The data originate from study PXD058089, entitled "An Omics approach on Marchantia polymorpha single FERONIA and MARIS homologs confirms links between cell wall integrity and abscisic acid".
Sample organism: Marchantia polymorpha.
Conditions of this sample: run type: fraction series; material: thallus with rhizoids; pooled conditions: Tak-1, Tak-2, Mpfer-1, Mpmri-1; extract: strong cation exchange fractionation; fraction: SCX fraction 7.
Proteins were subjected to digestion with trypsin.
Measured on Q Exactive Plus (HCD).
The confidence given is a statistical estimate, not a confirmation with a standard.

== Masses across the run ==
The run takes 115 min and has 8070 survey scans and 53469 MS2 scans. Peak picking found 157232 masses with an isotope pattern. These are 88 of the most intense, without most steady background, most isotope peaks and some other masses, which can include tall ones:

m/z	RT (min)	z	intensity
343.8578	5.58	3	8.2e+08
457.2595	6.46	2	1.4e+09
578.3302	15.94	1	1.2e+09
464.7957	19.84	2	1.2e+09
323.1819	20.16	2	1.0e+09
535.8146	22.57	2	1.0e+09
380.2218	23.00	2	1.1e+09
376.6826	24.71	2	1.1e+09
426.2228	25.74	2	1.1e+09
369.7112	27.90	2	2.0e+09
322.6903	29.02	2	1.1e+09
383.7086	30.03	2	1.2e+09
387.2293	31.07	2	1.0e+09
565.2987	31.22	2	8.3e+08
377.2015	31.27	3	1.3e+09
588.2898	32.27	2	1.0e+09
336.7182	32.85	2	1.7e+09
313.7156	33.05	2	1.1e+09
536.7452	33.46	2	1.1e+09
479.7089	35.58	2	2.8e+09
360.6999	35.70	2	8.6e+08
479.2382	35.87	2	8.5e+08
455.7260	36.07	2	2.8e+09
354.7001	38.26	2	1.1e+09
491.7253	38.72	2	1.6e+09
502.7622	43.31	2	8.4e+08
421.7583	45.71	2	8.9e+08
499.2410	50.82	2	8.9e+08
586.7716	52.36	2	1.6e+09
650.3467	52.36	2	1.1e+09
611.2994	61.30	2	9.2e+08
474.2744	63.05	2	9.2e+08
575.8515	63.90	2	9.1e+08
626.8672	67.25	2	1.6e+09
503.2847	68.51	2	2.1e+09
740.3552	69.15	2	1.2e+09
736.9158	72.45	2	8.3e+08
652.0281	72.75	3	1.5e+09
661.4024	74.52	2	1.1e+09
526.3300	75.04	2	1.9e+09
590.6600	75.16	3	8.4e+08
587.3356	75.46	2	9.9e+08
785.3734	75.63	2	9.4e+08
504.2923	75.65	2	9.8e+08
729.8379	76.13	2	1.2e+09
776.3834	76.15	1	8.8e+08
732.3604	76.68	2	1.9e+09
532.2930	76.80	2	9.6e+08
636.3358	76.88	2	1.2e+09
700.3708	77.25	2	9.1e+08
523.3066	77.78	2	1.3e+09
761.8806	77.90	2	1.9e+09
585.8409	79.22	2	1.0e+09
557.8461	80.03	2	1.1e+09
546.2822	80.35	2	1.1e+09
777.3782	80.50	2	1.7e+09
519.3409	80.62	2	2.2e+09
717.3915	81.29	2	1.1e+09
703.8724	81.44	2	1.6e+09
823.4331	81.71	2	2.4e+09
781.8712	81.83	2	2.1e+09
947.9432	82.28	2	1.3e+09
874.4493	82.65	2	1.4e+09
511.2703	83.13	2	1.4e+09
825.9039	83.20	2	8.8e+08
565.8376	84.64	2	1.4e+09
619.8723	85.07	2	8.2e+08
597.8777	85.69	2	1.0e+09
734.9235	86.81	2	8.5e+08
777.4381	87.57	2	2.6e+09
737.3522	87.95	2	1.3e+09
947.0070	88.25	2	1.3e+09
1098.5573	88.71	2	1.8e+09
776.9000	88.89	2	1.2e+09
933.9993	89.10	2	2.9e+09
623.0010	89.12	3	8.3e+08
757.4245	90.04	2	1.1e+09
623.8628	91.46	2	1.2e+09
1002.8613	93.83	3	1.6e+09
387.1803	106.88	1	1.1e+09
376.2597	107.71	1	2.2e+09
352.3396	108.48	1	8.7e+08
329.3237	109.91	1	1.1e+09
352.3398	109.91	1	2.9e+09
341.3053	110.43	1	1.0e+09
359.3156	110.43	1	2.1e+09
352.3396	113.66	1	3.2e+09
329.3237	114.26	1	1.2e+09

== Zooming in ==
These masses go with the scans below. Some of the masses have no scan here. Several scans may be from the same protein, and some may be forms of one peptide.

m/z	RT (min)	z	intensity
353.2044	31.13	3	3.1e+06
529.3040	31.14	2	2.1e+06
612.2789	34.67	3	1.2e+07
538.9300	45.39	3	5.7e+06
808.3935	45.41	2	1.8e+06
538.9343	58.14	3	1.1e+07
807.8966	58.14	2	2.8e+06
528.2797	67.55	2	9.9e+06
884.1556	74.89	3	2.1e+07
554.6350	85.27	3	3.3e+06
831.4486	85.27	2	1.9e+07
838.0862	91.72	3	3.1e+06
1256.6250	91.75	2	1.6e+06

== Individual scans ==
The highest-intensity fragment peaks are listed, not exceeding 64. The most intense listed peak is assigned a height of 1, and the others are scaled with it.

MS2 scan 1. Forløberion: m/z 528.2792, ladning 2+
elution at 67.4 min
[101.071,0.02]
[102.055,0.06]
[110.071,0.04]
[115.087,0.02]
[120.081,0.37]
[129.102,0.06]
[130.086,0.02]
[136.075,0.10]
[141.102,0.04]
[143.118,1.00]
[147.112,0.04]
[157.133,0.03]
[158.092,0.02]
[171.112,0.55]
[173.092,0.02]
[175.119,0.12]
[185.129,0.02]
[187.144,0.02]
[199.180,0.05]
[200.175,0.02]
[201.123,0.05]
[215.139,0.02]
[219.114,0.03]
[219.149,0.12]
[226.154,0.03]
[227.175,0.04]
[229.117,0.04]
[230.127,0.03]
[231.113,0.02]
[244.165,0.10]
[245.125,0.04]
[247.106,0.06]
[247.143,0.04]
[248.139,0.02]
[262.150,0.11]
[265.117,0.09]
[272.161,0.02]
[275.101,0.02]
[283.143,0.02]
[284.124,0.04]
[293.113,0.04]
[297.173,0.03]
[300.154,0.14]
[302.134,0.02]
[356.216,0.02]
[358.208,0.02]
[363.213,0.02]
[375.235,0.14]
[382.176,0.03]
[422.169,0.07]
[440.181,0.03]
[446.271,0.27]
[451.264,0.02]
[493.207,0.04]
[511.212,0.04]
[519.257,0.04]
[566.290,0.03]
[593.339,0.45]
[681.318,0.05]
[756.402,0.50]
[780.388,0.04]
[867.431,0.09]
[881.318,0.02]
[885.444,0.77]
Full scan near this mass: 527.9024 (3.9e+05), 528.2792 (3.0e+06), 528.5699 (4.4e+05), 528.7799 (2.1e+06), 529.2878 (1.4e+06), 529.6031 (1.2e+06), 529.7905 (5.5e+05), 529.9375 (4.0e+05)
First choice: AVEYFALSR (confident, 99%)
Matched peaks:
imm E	102.055
imm F	120.081
imm Y	136.075
a2	143.118
internal AL-CO	157.133
y1-NH3	158.092
b2	171.112
y1	175.119
internal AL	185.129
internal LS	201.123
internal FA	219.114
internal VE	229.117
y2-NH3	245.125
y2	262.150
internal EY-CO	265.117
a3	272.161
internal EY-H2O	275.101
internal EY	293.113
y5^2	297.173
b3	300.154
y3-NH3	358.208
y3	375.235
internal YFA	382.176
internal EYF-H2O	422.169
internal EYF	440.181
y4	446.271
y5	593.339
b6	681.318
y6	756.402
y7-H2O	867.431
y7	885.444

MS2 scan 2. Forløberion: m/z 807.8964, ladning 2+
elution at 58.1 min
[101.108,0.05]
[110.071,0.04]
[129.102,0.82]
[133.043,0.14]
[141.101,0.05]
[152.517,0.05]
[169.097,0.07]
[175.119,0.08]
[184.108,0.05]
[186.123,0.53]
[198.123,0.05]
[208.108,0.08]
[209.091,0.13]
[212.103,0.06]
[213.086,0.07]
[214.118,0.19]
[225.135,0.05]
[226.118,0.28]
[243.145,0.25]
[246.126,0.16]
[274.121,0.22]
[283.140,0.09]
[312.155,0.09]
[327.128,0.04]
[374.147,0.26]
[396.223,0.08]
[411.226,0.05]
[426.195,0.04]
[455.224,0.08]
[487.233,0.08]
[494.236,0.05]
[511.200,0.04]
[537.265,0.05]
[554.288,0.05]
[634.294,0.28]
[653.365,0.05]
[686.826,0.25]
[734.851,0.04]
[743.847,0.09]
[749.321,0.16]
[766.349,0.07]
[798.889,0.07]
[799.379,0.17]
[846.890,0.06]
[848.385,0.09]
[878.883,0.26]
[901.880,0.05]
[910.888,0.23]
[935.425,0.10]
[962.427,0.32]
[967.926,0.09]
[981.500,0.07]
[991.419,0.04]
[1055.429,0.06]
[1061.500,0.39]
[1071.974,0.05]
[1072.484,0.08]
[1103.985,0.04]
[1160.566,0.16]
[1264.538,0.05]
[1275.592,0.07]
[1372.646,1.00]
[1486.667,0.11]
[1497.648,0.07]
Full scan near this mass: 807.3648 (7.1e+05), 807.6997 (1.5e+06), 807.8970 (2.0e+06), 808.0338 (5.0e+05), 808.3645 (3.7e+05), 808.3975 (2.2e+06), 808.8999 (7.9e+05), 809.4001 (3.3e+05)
First choice: KNPDVVNVDGWSER (confident, 99%)
Matched peaks:
a1	101.108
y1	175.119
internal NP-CO	184.108
internal NP	212.103
internal PD	213.086
b2-H2O	225.135
b2-NH3	226.118
b2	243.145
internal PDV	312.155
internal NPD	327.128
internal PDVV	411.226
internal NPDV	426.195
b4	455.224
b5-NH3	537.265
b5	554.288
y5	634.294
b6	653.365
y12^2	686.826
y13^2	743.847
y6	749.321
prec-H2O^2	798.889
prec-NH3^2	799.379
y7	848.385
y8	962.427
b9	981.500
y9	1061.500
y10	1160.566
y11	1275.592
y12	1372.646
Likely also present: NVC[Carbamidomethyl]IIPTSAHGTNPASAAM[Oxidation]C[Carbamidomethyl]GM[Oxidation]K, 3+, precursor 807.37. Ions: b2 214.118, b3 374.147, b4 487.233, y4 511.200, y10 1055.429

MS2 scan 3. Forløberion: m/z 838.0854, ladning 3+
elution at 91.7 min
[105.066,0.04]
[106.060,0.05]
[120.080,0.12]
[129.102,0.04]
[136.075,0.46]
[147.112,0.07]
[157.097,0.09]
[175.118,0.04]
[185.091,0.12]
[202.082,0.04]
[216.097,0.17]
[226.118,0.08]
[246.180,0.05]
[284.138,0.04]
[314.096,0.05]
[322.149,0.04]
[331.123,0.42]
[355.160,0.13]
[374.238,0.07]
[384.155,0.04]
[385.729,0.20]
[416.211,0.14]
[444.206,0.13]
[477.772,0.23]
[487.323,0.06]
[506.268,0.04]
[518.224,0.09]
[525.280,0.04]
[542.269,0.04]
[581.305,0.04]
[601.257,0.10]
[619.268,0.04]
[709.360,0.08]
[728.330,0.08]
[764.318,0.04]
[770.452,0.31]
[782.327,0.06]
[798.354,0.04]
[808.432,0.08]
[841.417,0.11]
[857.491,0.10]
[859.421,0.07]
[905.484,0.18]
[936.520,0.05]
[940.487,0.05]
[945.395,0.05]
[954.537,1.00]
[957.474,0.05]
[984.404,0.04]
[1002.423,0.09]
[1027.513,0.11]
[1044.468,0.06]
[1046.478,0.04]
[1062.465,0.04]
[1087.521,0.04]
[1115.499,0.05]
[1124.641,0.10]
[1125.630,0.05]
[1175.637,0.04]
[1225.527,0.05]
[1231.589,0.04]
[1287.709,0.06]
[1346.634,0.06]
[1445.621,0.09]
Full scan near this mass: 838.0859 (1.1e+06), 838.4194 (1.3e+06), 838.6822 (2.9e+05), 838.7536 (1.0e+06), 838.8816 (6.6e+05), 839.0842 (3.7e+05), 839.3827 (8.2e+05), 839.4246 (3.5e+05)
First choice: SQDIPQEYTYYGIPSPWLQVK (confident, 99%)
Matched peaks:
y1-H2O	129.102
imm Y	136.075
y1	147.112
internal PS-CO	157.097
internal PS	185.091
b2	216.097
internal PQ	226.118
y2	246.180
internal PW	284.138
b3-NH3	314.096
b3	331.123
internal PQE	355.160
y3	374.238
internal YYG	384.155
y6^2	385.729
a4	416.211
b4	444.206
y8^2	477.772
y4	487.323
internal PQEY	518.224
internal PWLQ	525.280
internal PSPWL	581.305
internal PQEYT	619.268
internal PSPWLQ	709.360
y6	770.452
internal PQEYTY	782.327
b7	798.354
y7	857.491
y8-H2O	936.520
y8	954.537
b9-H2O	1044.468
b9	1062.465
y10	1124.641
b10	1225.527
y11	1287.709
b12	1445.621

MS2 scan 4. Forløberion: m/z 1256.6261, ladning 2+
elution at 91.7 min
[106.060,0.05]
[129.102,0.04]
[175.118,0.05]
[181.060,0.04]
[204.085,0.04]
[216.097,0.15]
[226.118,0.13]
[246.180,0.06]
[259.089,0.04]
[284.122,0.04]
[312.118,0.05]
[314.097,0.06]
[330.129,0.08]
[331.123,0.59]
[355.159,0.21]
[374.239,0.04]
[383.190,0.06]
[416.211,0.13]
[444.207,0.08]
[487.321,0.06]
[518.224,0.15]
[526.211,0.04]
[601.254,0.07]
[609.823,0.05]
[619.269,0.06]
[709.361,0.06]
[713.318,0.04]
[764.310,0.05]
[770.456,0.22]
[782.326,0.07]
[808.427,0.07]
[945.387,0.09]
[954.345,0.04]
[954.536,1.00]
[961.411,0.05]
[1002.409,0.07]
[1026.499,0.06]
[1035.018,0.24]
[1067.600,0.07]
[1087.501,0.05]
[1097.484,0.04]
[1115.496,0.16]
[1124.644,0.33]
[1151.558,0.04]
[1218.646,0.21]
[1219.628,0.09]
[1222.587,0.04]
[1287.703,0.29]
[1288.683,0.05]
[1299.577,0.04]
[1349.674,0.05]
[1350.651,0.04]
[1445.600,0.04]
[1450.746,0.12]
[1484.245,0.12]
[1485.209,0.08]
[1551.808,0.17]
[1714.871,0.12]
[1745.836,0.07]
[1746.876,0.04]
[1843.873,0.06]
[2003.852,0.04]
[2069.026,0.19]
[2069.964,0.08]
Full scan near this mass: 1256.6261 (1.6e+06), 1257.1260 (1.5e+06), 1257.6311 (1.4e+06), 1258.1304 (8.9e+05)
Same neutral mass as scan 3, at another charge and at about the same time. Recurring here: scan 3's b12, y2, y3, y4, y6, y8, y10 and y11.
First choice: SQDIPQEYTYYGIPSPWLQVK (confident, 99%)
Matched peaks:
y1-H2O	129.102
b2	216.097
internal PQ	226.118
y2	246.180
b3-NH3	314.097
b3	331.123
internal PQE	355.159
y3	374.239
a4	416.211
b4	444.207
y4	487.321
internal PQEY	518.224
internal PQEYT	619.269
internal PSPWLQ	709.361
y6	770.456
y8	954.536
b8	961.411
y17-NH3^2	1026.499
y17^2	1035.018
y10	1124.644
y11	1287.703
b12	1445.600
y13	1551.808
y14	1714.871
y17	2069.026

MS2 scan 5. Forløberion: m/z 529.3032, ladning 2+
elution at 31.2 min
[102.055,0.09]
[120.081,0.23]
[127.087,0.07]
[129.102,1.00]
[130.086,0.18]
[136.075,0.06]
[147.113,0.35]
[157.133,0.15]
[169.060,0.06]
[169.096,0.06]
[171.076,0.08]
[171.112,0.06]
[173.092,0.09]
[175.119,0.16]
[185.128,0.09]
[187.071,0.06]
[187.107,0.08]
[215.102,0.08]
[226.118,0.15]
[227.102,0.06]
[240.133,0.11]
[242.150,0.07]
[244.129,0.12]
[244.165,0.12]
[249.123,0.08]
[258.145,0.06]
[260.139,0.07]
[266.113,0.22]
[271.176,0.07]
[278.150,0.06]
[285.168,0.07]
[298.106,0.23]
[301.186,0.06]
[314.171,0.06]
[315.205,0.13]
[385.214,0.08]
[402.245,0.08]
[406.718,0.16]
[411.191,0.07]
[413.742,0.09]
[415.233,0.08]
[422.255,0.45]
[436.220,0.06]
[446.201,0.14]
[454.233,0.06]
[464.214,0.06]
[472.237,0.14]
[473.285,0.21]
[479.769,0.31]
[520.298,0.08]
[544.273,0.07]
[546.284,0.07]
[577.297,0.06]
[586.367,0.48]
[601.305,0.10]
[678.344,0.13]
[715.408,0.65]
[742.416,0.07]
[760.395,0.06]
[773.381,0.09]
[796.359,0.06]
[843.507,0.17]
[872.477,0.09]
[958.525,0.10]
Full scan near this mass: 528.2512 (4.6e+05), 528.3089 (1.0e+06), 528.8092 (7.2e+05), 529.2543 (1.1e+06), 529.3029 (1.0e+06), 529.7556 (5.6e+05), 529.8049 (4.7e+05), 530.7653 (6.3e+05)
First choice: VDKELANIR (confident, 99%)
Matched peaks:
imm E	102.055
y1	175.119
a2	187.107
b2	215.102
y2-NH3	271.176
internal ELA	314.171
a3	315.205
y3	402.245
y7-NH3^2	413.742
y7^2	422.255
b4-H2O	454.233
b4	472.237
y4	473.285
y8^2	479.769
prec-H2O^2	520.298
y5	586.367
y6	715.408
y7	843.507
y8	958.525

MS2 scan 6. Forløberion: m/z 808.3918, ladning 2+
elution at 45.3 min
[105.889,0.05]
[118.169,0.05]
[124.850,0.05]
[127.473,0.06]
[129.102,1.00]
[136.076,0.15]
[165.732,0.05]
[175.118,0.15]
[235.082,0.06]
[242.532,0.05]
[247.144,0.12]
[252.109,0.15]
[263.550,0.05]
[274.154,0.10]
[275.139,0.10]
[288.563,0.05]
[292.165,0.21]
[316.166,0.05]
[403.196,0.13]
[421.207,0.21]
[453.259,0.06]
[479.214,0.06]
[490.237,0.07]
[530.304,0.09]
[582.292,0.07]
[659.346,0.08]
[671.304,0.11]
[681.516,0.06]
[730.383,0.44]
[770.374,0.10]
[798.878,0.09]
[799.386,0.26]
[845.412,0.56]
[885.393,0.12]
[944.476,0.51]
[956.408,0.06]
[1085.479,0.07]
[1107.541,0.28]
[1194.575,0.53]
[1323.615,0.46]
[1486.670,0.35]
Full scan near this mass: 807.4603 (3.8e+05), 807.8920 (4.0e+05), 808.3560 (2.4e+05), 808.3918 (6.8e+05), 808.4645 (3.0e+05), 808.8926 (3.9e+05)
First choice: KYESYVDAEVQQR at M+1 (confident, 99%)
Matched peaks:
imm Y	136.076
y1	175.118
b2-H2O	274.154
b2-NH3	275.139
b2	292.165
b3-H2O	403.196
b3	421.207
internal ESYV	479.214
y4	530.304
y5	659.346
b5	671.304
y6	730.383
b6	770.374
prec-H2O^2	798.878
prec-H2O^2 13C	799.386
y7	845.412
b7	885.393
y8	944.476
b9	1085.479
y9	1107.541
y10	1194.575
y11	1323.615
y12	1486.670

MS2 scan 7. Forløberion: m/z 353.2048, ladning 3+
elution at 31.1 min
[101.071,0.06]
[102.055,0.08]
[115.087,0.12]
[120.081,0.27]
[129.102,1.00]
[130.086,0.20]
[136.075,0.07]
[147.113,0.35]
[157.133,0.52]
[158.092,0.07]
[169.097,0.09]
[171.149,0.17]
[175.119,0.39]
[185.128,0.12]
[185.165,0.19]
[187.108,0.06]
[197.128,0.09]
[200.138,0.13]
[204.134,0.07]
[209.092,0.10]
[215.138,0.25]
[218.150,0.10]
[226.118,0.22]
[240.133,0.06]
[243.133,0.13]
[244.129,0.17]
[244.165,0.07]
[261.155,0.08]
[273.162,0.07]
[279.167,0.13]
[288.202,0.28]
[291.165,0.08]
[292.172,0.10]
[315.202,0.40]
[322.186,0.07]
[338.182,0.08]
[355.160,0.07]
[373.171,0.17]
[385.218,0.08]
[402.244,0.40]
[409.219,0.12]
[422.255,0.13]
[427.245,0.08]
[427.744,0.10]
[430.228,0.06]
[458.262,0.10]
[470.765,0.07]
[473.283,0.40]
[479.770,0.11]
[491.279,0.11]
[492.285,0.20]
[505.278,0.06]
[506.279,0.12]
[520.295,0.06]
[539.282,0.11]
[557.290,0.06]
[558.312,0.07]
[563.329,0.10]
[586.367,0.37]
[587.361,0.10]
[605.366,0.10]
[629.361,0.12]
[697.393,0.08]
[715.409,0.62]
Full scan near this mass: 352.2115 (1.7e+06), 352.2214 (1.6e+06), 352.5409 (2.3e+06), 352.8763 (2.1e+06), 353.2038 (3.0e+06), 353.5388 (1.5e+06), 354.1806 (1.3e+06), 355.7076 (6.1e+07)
Same neutral mass as scan 5, at another charge and at about the same time. The peaks in common include scan 5's y1, y3, y4, y5, y6, y7^2 and y8^2.
First choice: VDKELANIR (confident, 99%)
Matched peaks:
imm E	102.055
y1-NH3	158.092
y1	175.119
a2	187.108
y2	288.202
a3	315.202
internal DKE-H2O	355.160
internal DKE	373.171
y3-NH3	385.218
y3	402.244
y7^2	422.255
y8-H2O^2	470.765
y4	473.283
y8^2	479.770
y5	586.367
y6-H2O	697.393
y6	715.409

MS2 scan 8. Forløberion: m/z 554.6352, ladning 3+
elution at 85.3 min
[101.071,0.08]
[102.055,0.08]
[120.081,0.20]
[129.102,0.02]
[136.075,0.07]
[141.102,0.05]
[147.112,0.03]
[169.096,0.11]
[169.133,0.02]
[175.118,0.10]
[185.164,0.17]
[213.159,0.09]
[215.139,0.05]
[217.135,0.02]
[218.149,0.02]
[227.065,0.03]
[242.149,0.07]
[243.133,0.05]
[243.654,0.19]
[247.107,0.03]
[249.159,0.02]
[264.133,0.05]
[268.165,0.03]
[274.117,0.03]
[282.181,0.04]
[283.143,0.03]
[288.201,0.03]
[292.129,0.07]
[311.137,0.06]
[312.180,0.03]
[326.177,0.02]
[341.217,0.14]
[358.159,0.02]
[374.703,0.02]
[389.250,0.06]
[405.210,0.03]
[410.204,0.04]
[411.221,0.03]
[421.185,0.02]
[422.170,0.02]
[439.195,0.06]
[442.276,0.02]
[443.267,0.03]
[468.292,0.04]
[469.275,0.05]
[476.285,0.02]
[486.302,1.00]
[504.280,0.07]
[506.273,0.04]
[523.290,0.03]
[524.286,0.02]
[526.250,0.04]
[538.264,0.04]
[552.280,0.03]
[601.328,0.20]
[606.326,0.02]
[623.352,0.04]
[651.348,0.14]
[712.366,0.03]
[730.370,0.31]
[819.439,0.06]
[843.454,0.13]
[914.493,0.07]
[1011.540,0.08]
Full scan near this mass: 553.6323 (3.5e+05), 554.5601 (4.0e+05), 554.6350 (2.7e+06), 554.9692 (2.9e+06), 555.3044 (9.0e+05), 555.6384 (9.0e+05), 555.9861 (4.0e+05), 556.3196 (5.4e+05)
First choice: VLQYFPAIEDPTIR (confident, 99%)
Matched peaks:
imm Q	101.071
imm E	102.055
imm F	120.081
imm Y	136.075
internal PA-CO	141.102
internal PA	169.096
y1	175.118
a2	185.164
b2	213.159
internal TI	215.139
internal LQ	242.149
internal IE	243.133
y4^2	243.654
internal QY-CO	264.133
internal PAI	282.181
internal YF-CO	283.143
y2	288.201
internal QY	292.129
internal YF	311.137
b3	341.217
internal IED	358.159
y3	389.250
internal LQY	405.210
internal PAIE	411.221
internal QYF	439.195
y4-H2O	468.292
y4-NH3	469.275
a4	476.285
y4	486.302
b4	504.280
y9^2	506.273
internal PAIED	526.250
internal LQYF	552.280
y5	601.328
a5	623.352
b5	651.348
y6-H2O	712.366
y6	730.370
b7	819.439
y7	843.454
y8	914.493
y9	1011.540

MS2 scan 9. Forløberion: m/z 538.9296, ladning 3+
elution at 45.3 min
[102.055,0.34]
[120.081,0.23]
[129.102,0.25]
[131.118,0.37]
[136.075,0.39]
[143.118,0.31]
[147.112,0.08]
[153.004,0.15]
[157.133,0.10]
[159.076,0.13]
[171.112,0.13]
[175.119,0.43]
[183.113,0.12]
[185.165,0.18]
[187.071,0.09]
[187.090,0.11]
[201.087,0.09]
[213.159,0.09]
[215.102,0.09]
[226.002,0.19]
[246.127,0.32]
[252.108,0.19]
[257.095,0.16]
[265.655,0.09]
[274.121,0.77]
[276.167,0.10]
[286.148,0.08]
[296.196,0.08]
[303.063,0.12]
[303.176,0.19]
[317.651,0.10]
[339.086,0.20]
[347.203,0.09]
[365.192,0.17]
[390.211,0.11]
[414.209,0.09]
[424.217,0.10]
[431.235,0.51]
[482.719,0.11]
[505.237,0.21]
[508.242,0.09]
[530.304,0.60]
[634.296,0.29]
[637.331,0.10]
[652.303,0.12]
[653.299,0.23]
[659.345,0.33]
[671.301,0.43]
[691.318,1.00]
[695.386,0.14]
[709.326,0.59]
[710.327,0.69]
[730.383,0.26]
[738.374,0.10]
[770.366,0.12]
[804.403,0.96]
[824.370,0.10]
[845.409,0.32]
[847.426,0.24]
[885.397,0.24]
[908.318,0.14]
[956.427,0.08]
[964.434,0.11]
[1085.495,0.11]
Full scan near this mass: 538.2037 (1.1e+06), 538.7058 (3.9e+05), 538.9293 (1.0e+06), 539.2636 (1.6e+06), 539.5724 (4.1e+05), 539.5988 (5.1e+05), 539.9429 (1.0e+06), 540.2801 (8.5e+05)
First choice: KYESYVDAEVQQR (confident, 99%)
Matched peaks:
imm E	102.055
imm Y	136.075
y1	175.119
y4^2	265.655
y2-NH3	286.148
y2	303.176
y3-NH3	414.209
y3	431.235
b4	508.242
y4	530.304
y5	659.345
b5	671.301
y6	730.383
b6	770.366
y7	845.409
b7	885.397
b8	956.427

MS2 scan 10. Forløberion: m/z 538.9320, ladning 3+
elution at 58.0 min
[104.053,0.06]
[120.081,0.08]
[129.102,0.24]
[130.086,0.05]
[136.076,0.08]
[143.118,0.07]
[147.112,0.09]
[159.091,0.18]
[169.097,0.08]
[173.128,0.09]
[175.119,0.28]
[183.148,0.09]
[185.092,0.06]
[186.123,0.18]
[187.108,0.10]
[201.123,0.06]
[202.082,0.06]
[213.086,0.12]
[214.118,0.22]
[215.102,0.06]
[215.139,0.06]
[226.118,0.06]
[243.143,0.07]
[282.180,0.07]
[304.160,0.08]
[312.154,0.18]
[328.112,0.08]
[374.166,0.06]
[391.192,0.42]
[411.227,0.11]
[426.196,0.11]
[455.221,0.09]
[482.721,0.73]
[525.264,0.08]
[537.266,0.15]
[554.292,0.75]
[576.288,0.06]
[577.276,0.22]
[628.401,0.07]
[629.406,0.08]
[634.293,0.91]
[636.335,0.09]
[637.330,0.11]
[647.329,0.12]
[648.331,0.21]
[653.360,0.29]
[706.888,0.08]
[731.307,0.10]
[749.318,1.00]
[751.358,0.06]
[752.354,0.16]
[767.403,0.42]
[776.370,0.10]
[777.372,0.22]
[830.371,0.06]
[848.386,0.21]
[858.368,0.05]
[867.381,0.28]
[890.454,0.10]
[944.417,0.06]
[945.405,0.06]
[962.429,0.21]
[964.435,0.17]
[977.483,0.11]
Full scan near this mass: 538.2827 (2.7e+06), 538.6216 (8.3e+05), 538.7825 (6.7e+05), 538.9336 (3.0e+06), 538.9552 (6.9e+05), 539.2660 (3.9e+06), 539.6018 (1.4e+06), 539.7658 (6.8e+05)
The same neutral mass as scan 2, in a different charge state and at about the same time. Shared peaks include scan 2's b4, b5, b6, y1, y5, y6, y7 and y8.
First choice: KNPDVVNVDGWSER (confident, 99%)
Matched peaks:
imm W	159.091
y1	175.119
internal PD-CO	185.092
internal VN-CO	186.123
internal DV-CO	187.108
internal PD	213.086
internal VN	214.118
internal DV	215.102
b2-NH3	226.118
b2	243.143
y2	304.160
internal PDV	312.154
y3-NH3	374.166
y3	391.192
internal NPDV	426.196
b4	455.221
internal PDVVN	525.264
b5-NH3	537.266
b5	554.292
y4	577.276
y5	634.293
b6-NH3	636.335
b6	653.360
y6-H2O	731.307
y6	749.318
b7	767.403
y7-H2O	830.371
y7	848.386
y8-H2O	944.417
y8-NH3	945.405
y8	962.429

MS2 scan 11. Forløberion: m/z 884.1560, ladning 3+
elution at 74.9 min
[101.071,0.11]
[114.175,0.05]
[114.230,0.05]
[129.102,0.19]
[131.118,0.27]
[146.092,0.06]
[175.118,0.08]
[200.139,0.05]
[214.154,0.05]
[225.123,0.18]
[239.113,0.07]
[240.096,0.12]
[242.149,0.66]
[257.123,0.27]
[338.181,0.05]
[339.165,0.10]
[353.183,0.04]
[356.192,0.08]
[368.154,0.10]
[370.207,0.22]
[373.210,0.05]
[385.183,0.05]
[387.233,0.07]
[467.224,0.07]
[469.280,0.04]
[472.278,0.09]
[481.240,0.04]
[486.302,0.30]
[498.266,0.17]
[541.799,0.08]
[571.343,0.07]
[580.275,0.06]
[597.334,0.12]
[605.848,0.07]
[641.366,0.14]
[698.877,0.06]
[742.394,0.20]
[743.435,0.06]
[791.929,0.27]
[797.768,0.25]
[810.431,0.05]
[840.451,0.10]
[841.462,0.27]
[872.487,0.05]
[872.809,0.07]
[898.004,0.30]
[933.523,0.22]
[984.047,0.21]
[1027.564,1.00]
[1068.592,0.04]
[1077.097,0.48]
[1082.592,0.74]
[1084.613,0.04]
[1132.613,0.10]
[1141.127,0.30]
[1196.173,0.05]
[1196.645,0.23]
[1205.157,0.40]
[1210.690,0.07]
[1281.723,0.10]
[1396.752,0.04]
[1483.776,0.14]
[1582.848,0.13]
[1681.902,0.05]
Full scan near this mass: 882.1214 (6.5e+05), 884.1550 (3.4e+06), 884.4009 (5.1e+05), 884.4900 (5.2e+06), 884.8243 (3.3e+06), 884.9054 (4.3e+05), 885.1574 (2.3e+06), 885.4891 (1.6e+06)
First choice: LQQQVSTALVVSDAKPNGASAVPLTR (confident, 99%)
Matched peaks:
imm Q	101.071
y1	175.118
internal AK	200.139
a2	214.154
b2-NH3	225.123
b2	242.149
internal QQ	257.123
b3-NH3	353.183
internal QQV	356.192
b3	370.207
internal STAL	373.210
internal QQQ	385.183
y4-NH3	469.280
b4-NH3	481.240
y4	486.302
b4	498.266
y11^2	541.799
b5	597.334
y12^2	605.848
y13^2	641.366
y14^2	698.877
y15^2	742.394
y7	743.435
y16^2	791.929
y17^2	841.462
y18^2	898.004
y19^2	933.523
y20^2	984.047
y21^2	1027.564
b10	1068.592
y22^2	1077.097
y11	1082.592
y23-NH3^2	1132.613
y23^2	1141.127
y24-NH3^2	1196.645
y24^2	1205.157
y12	1210.690
y13	1281.723
y14	1396.752
y15	1483.776
y16	1582.848

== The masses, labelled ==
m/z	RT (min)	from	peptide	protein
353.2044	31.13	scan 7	VDKELANIR	Clathrin adaptor alpha/beta/gamma-adaptin appendage Ig-like subdomain domain-containing protein (A0A176VW45)
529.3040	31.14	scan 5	VDKELANIR	Clathrin adaptor alpha/beta/gamma-adaptin appendage Ig-like subdomain domain-containing protein (A0A176VW45)
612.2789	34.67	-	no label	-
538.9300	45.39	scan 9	KYESYVDAEVQQR	Clathrin adaptor alpha/beta/gamma-adaptin appendage Ig-like subdomain domain-containing protein (A0A176VW45)
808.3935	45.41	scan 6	KYESYVDAEVQQR at M+1	Clathrin adaptor alpha/beta/gamma-adaptin appendage Ig-like subdomain domain-containing protein (A0A176VW45)
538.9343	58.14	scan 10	KNPDVVNVDGWSER	Clathrin adaptor alpha/beta/gamma-adaptin appendage Ig-like subdomain domain-containing protein (A0A176VW45)
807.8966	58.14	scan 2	KNPDVVNVDGWSER	Clathrin adaptor alpha/beta/gamma-adaptin appendage Ig-like subdomain domain-containing protein (A0A176VW45)
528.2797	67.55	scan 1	AVEYFALSR	Clathrin adaptor alpha/beta/gamma-adaptin appendage Ig-like subdomain domain-containing protein (A0A176VW45)
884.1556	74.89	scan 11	LQQQVSTALVVSDAKPNGASAVPLTR	Clathrin adaptor alpha/beta/gamma-adaptin appendage Ig-like subdomain domain-containing protein (A0A176VW45)
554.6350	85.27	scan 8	VLQYFPAIEDPTIR	Clathrin adaptor alpha/beta/gamma-adaptin appendage Ig-like subdomain domain-containing protein (A0A176VW45)
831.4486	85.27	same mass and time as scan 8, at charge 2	VLQYFPAIEDPTIR	Clathrin adaptor alpha/beta/gamma-adaptin appendage Ig-like subdomain domain-containing protein (A0A176VW45)
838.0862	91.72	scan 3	SQDIPQEYTYYGIPSPWLQVK	Clathrin adaptor alpha/beta/gamma-adaptin appendage Ig-like subdomain domain-containing protein (A0A176VW45)
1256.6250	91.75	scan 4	SQDIPQEYTYYGIPSPWLQVK	Clathrin adaptor alpha/beta/gamma-adaptin appendage Ig-like subdomain domain-containing protein (A0A176VW45)

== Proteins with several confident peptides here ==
- Scans 1, 2, 3, 4, 5, 6, 7, 8, 9, 10 and 11: 7 peptides of Clathrin adaptor alpha/beta/gamma-adaptin appendage Ig-like subdomain domain-containing protein (AXG93_4102s1020, A0A176VW45). These scans cover residues 29-37, 235-248, 296-316, 320-333, 641-662 and 705-730 of its 1099 residues.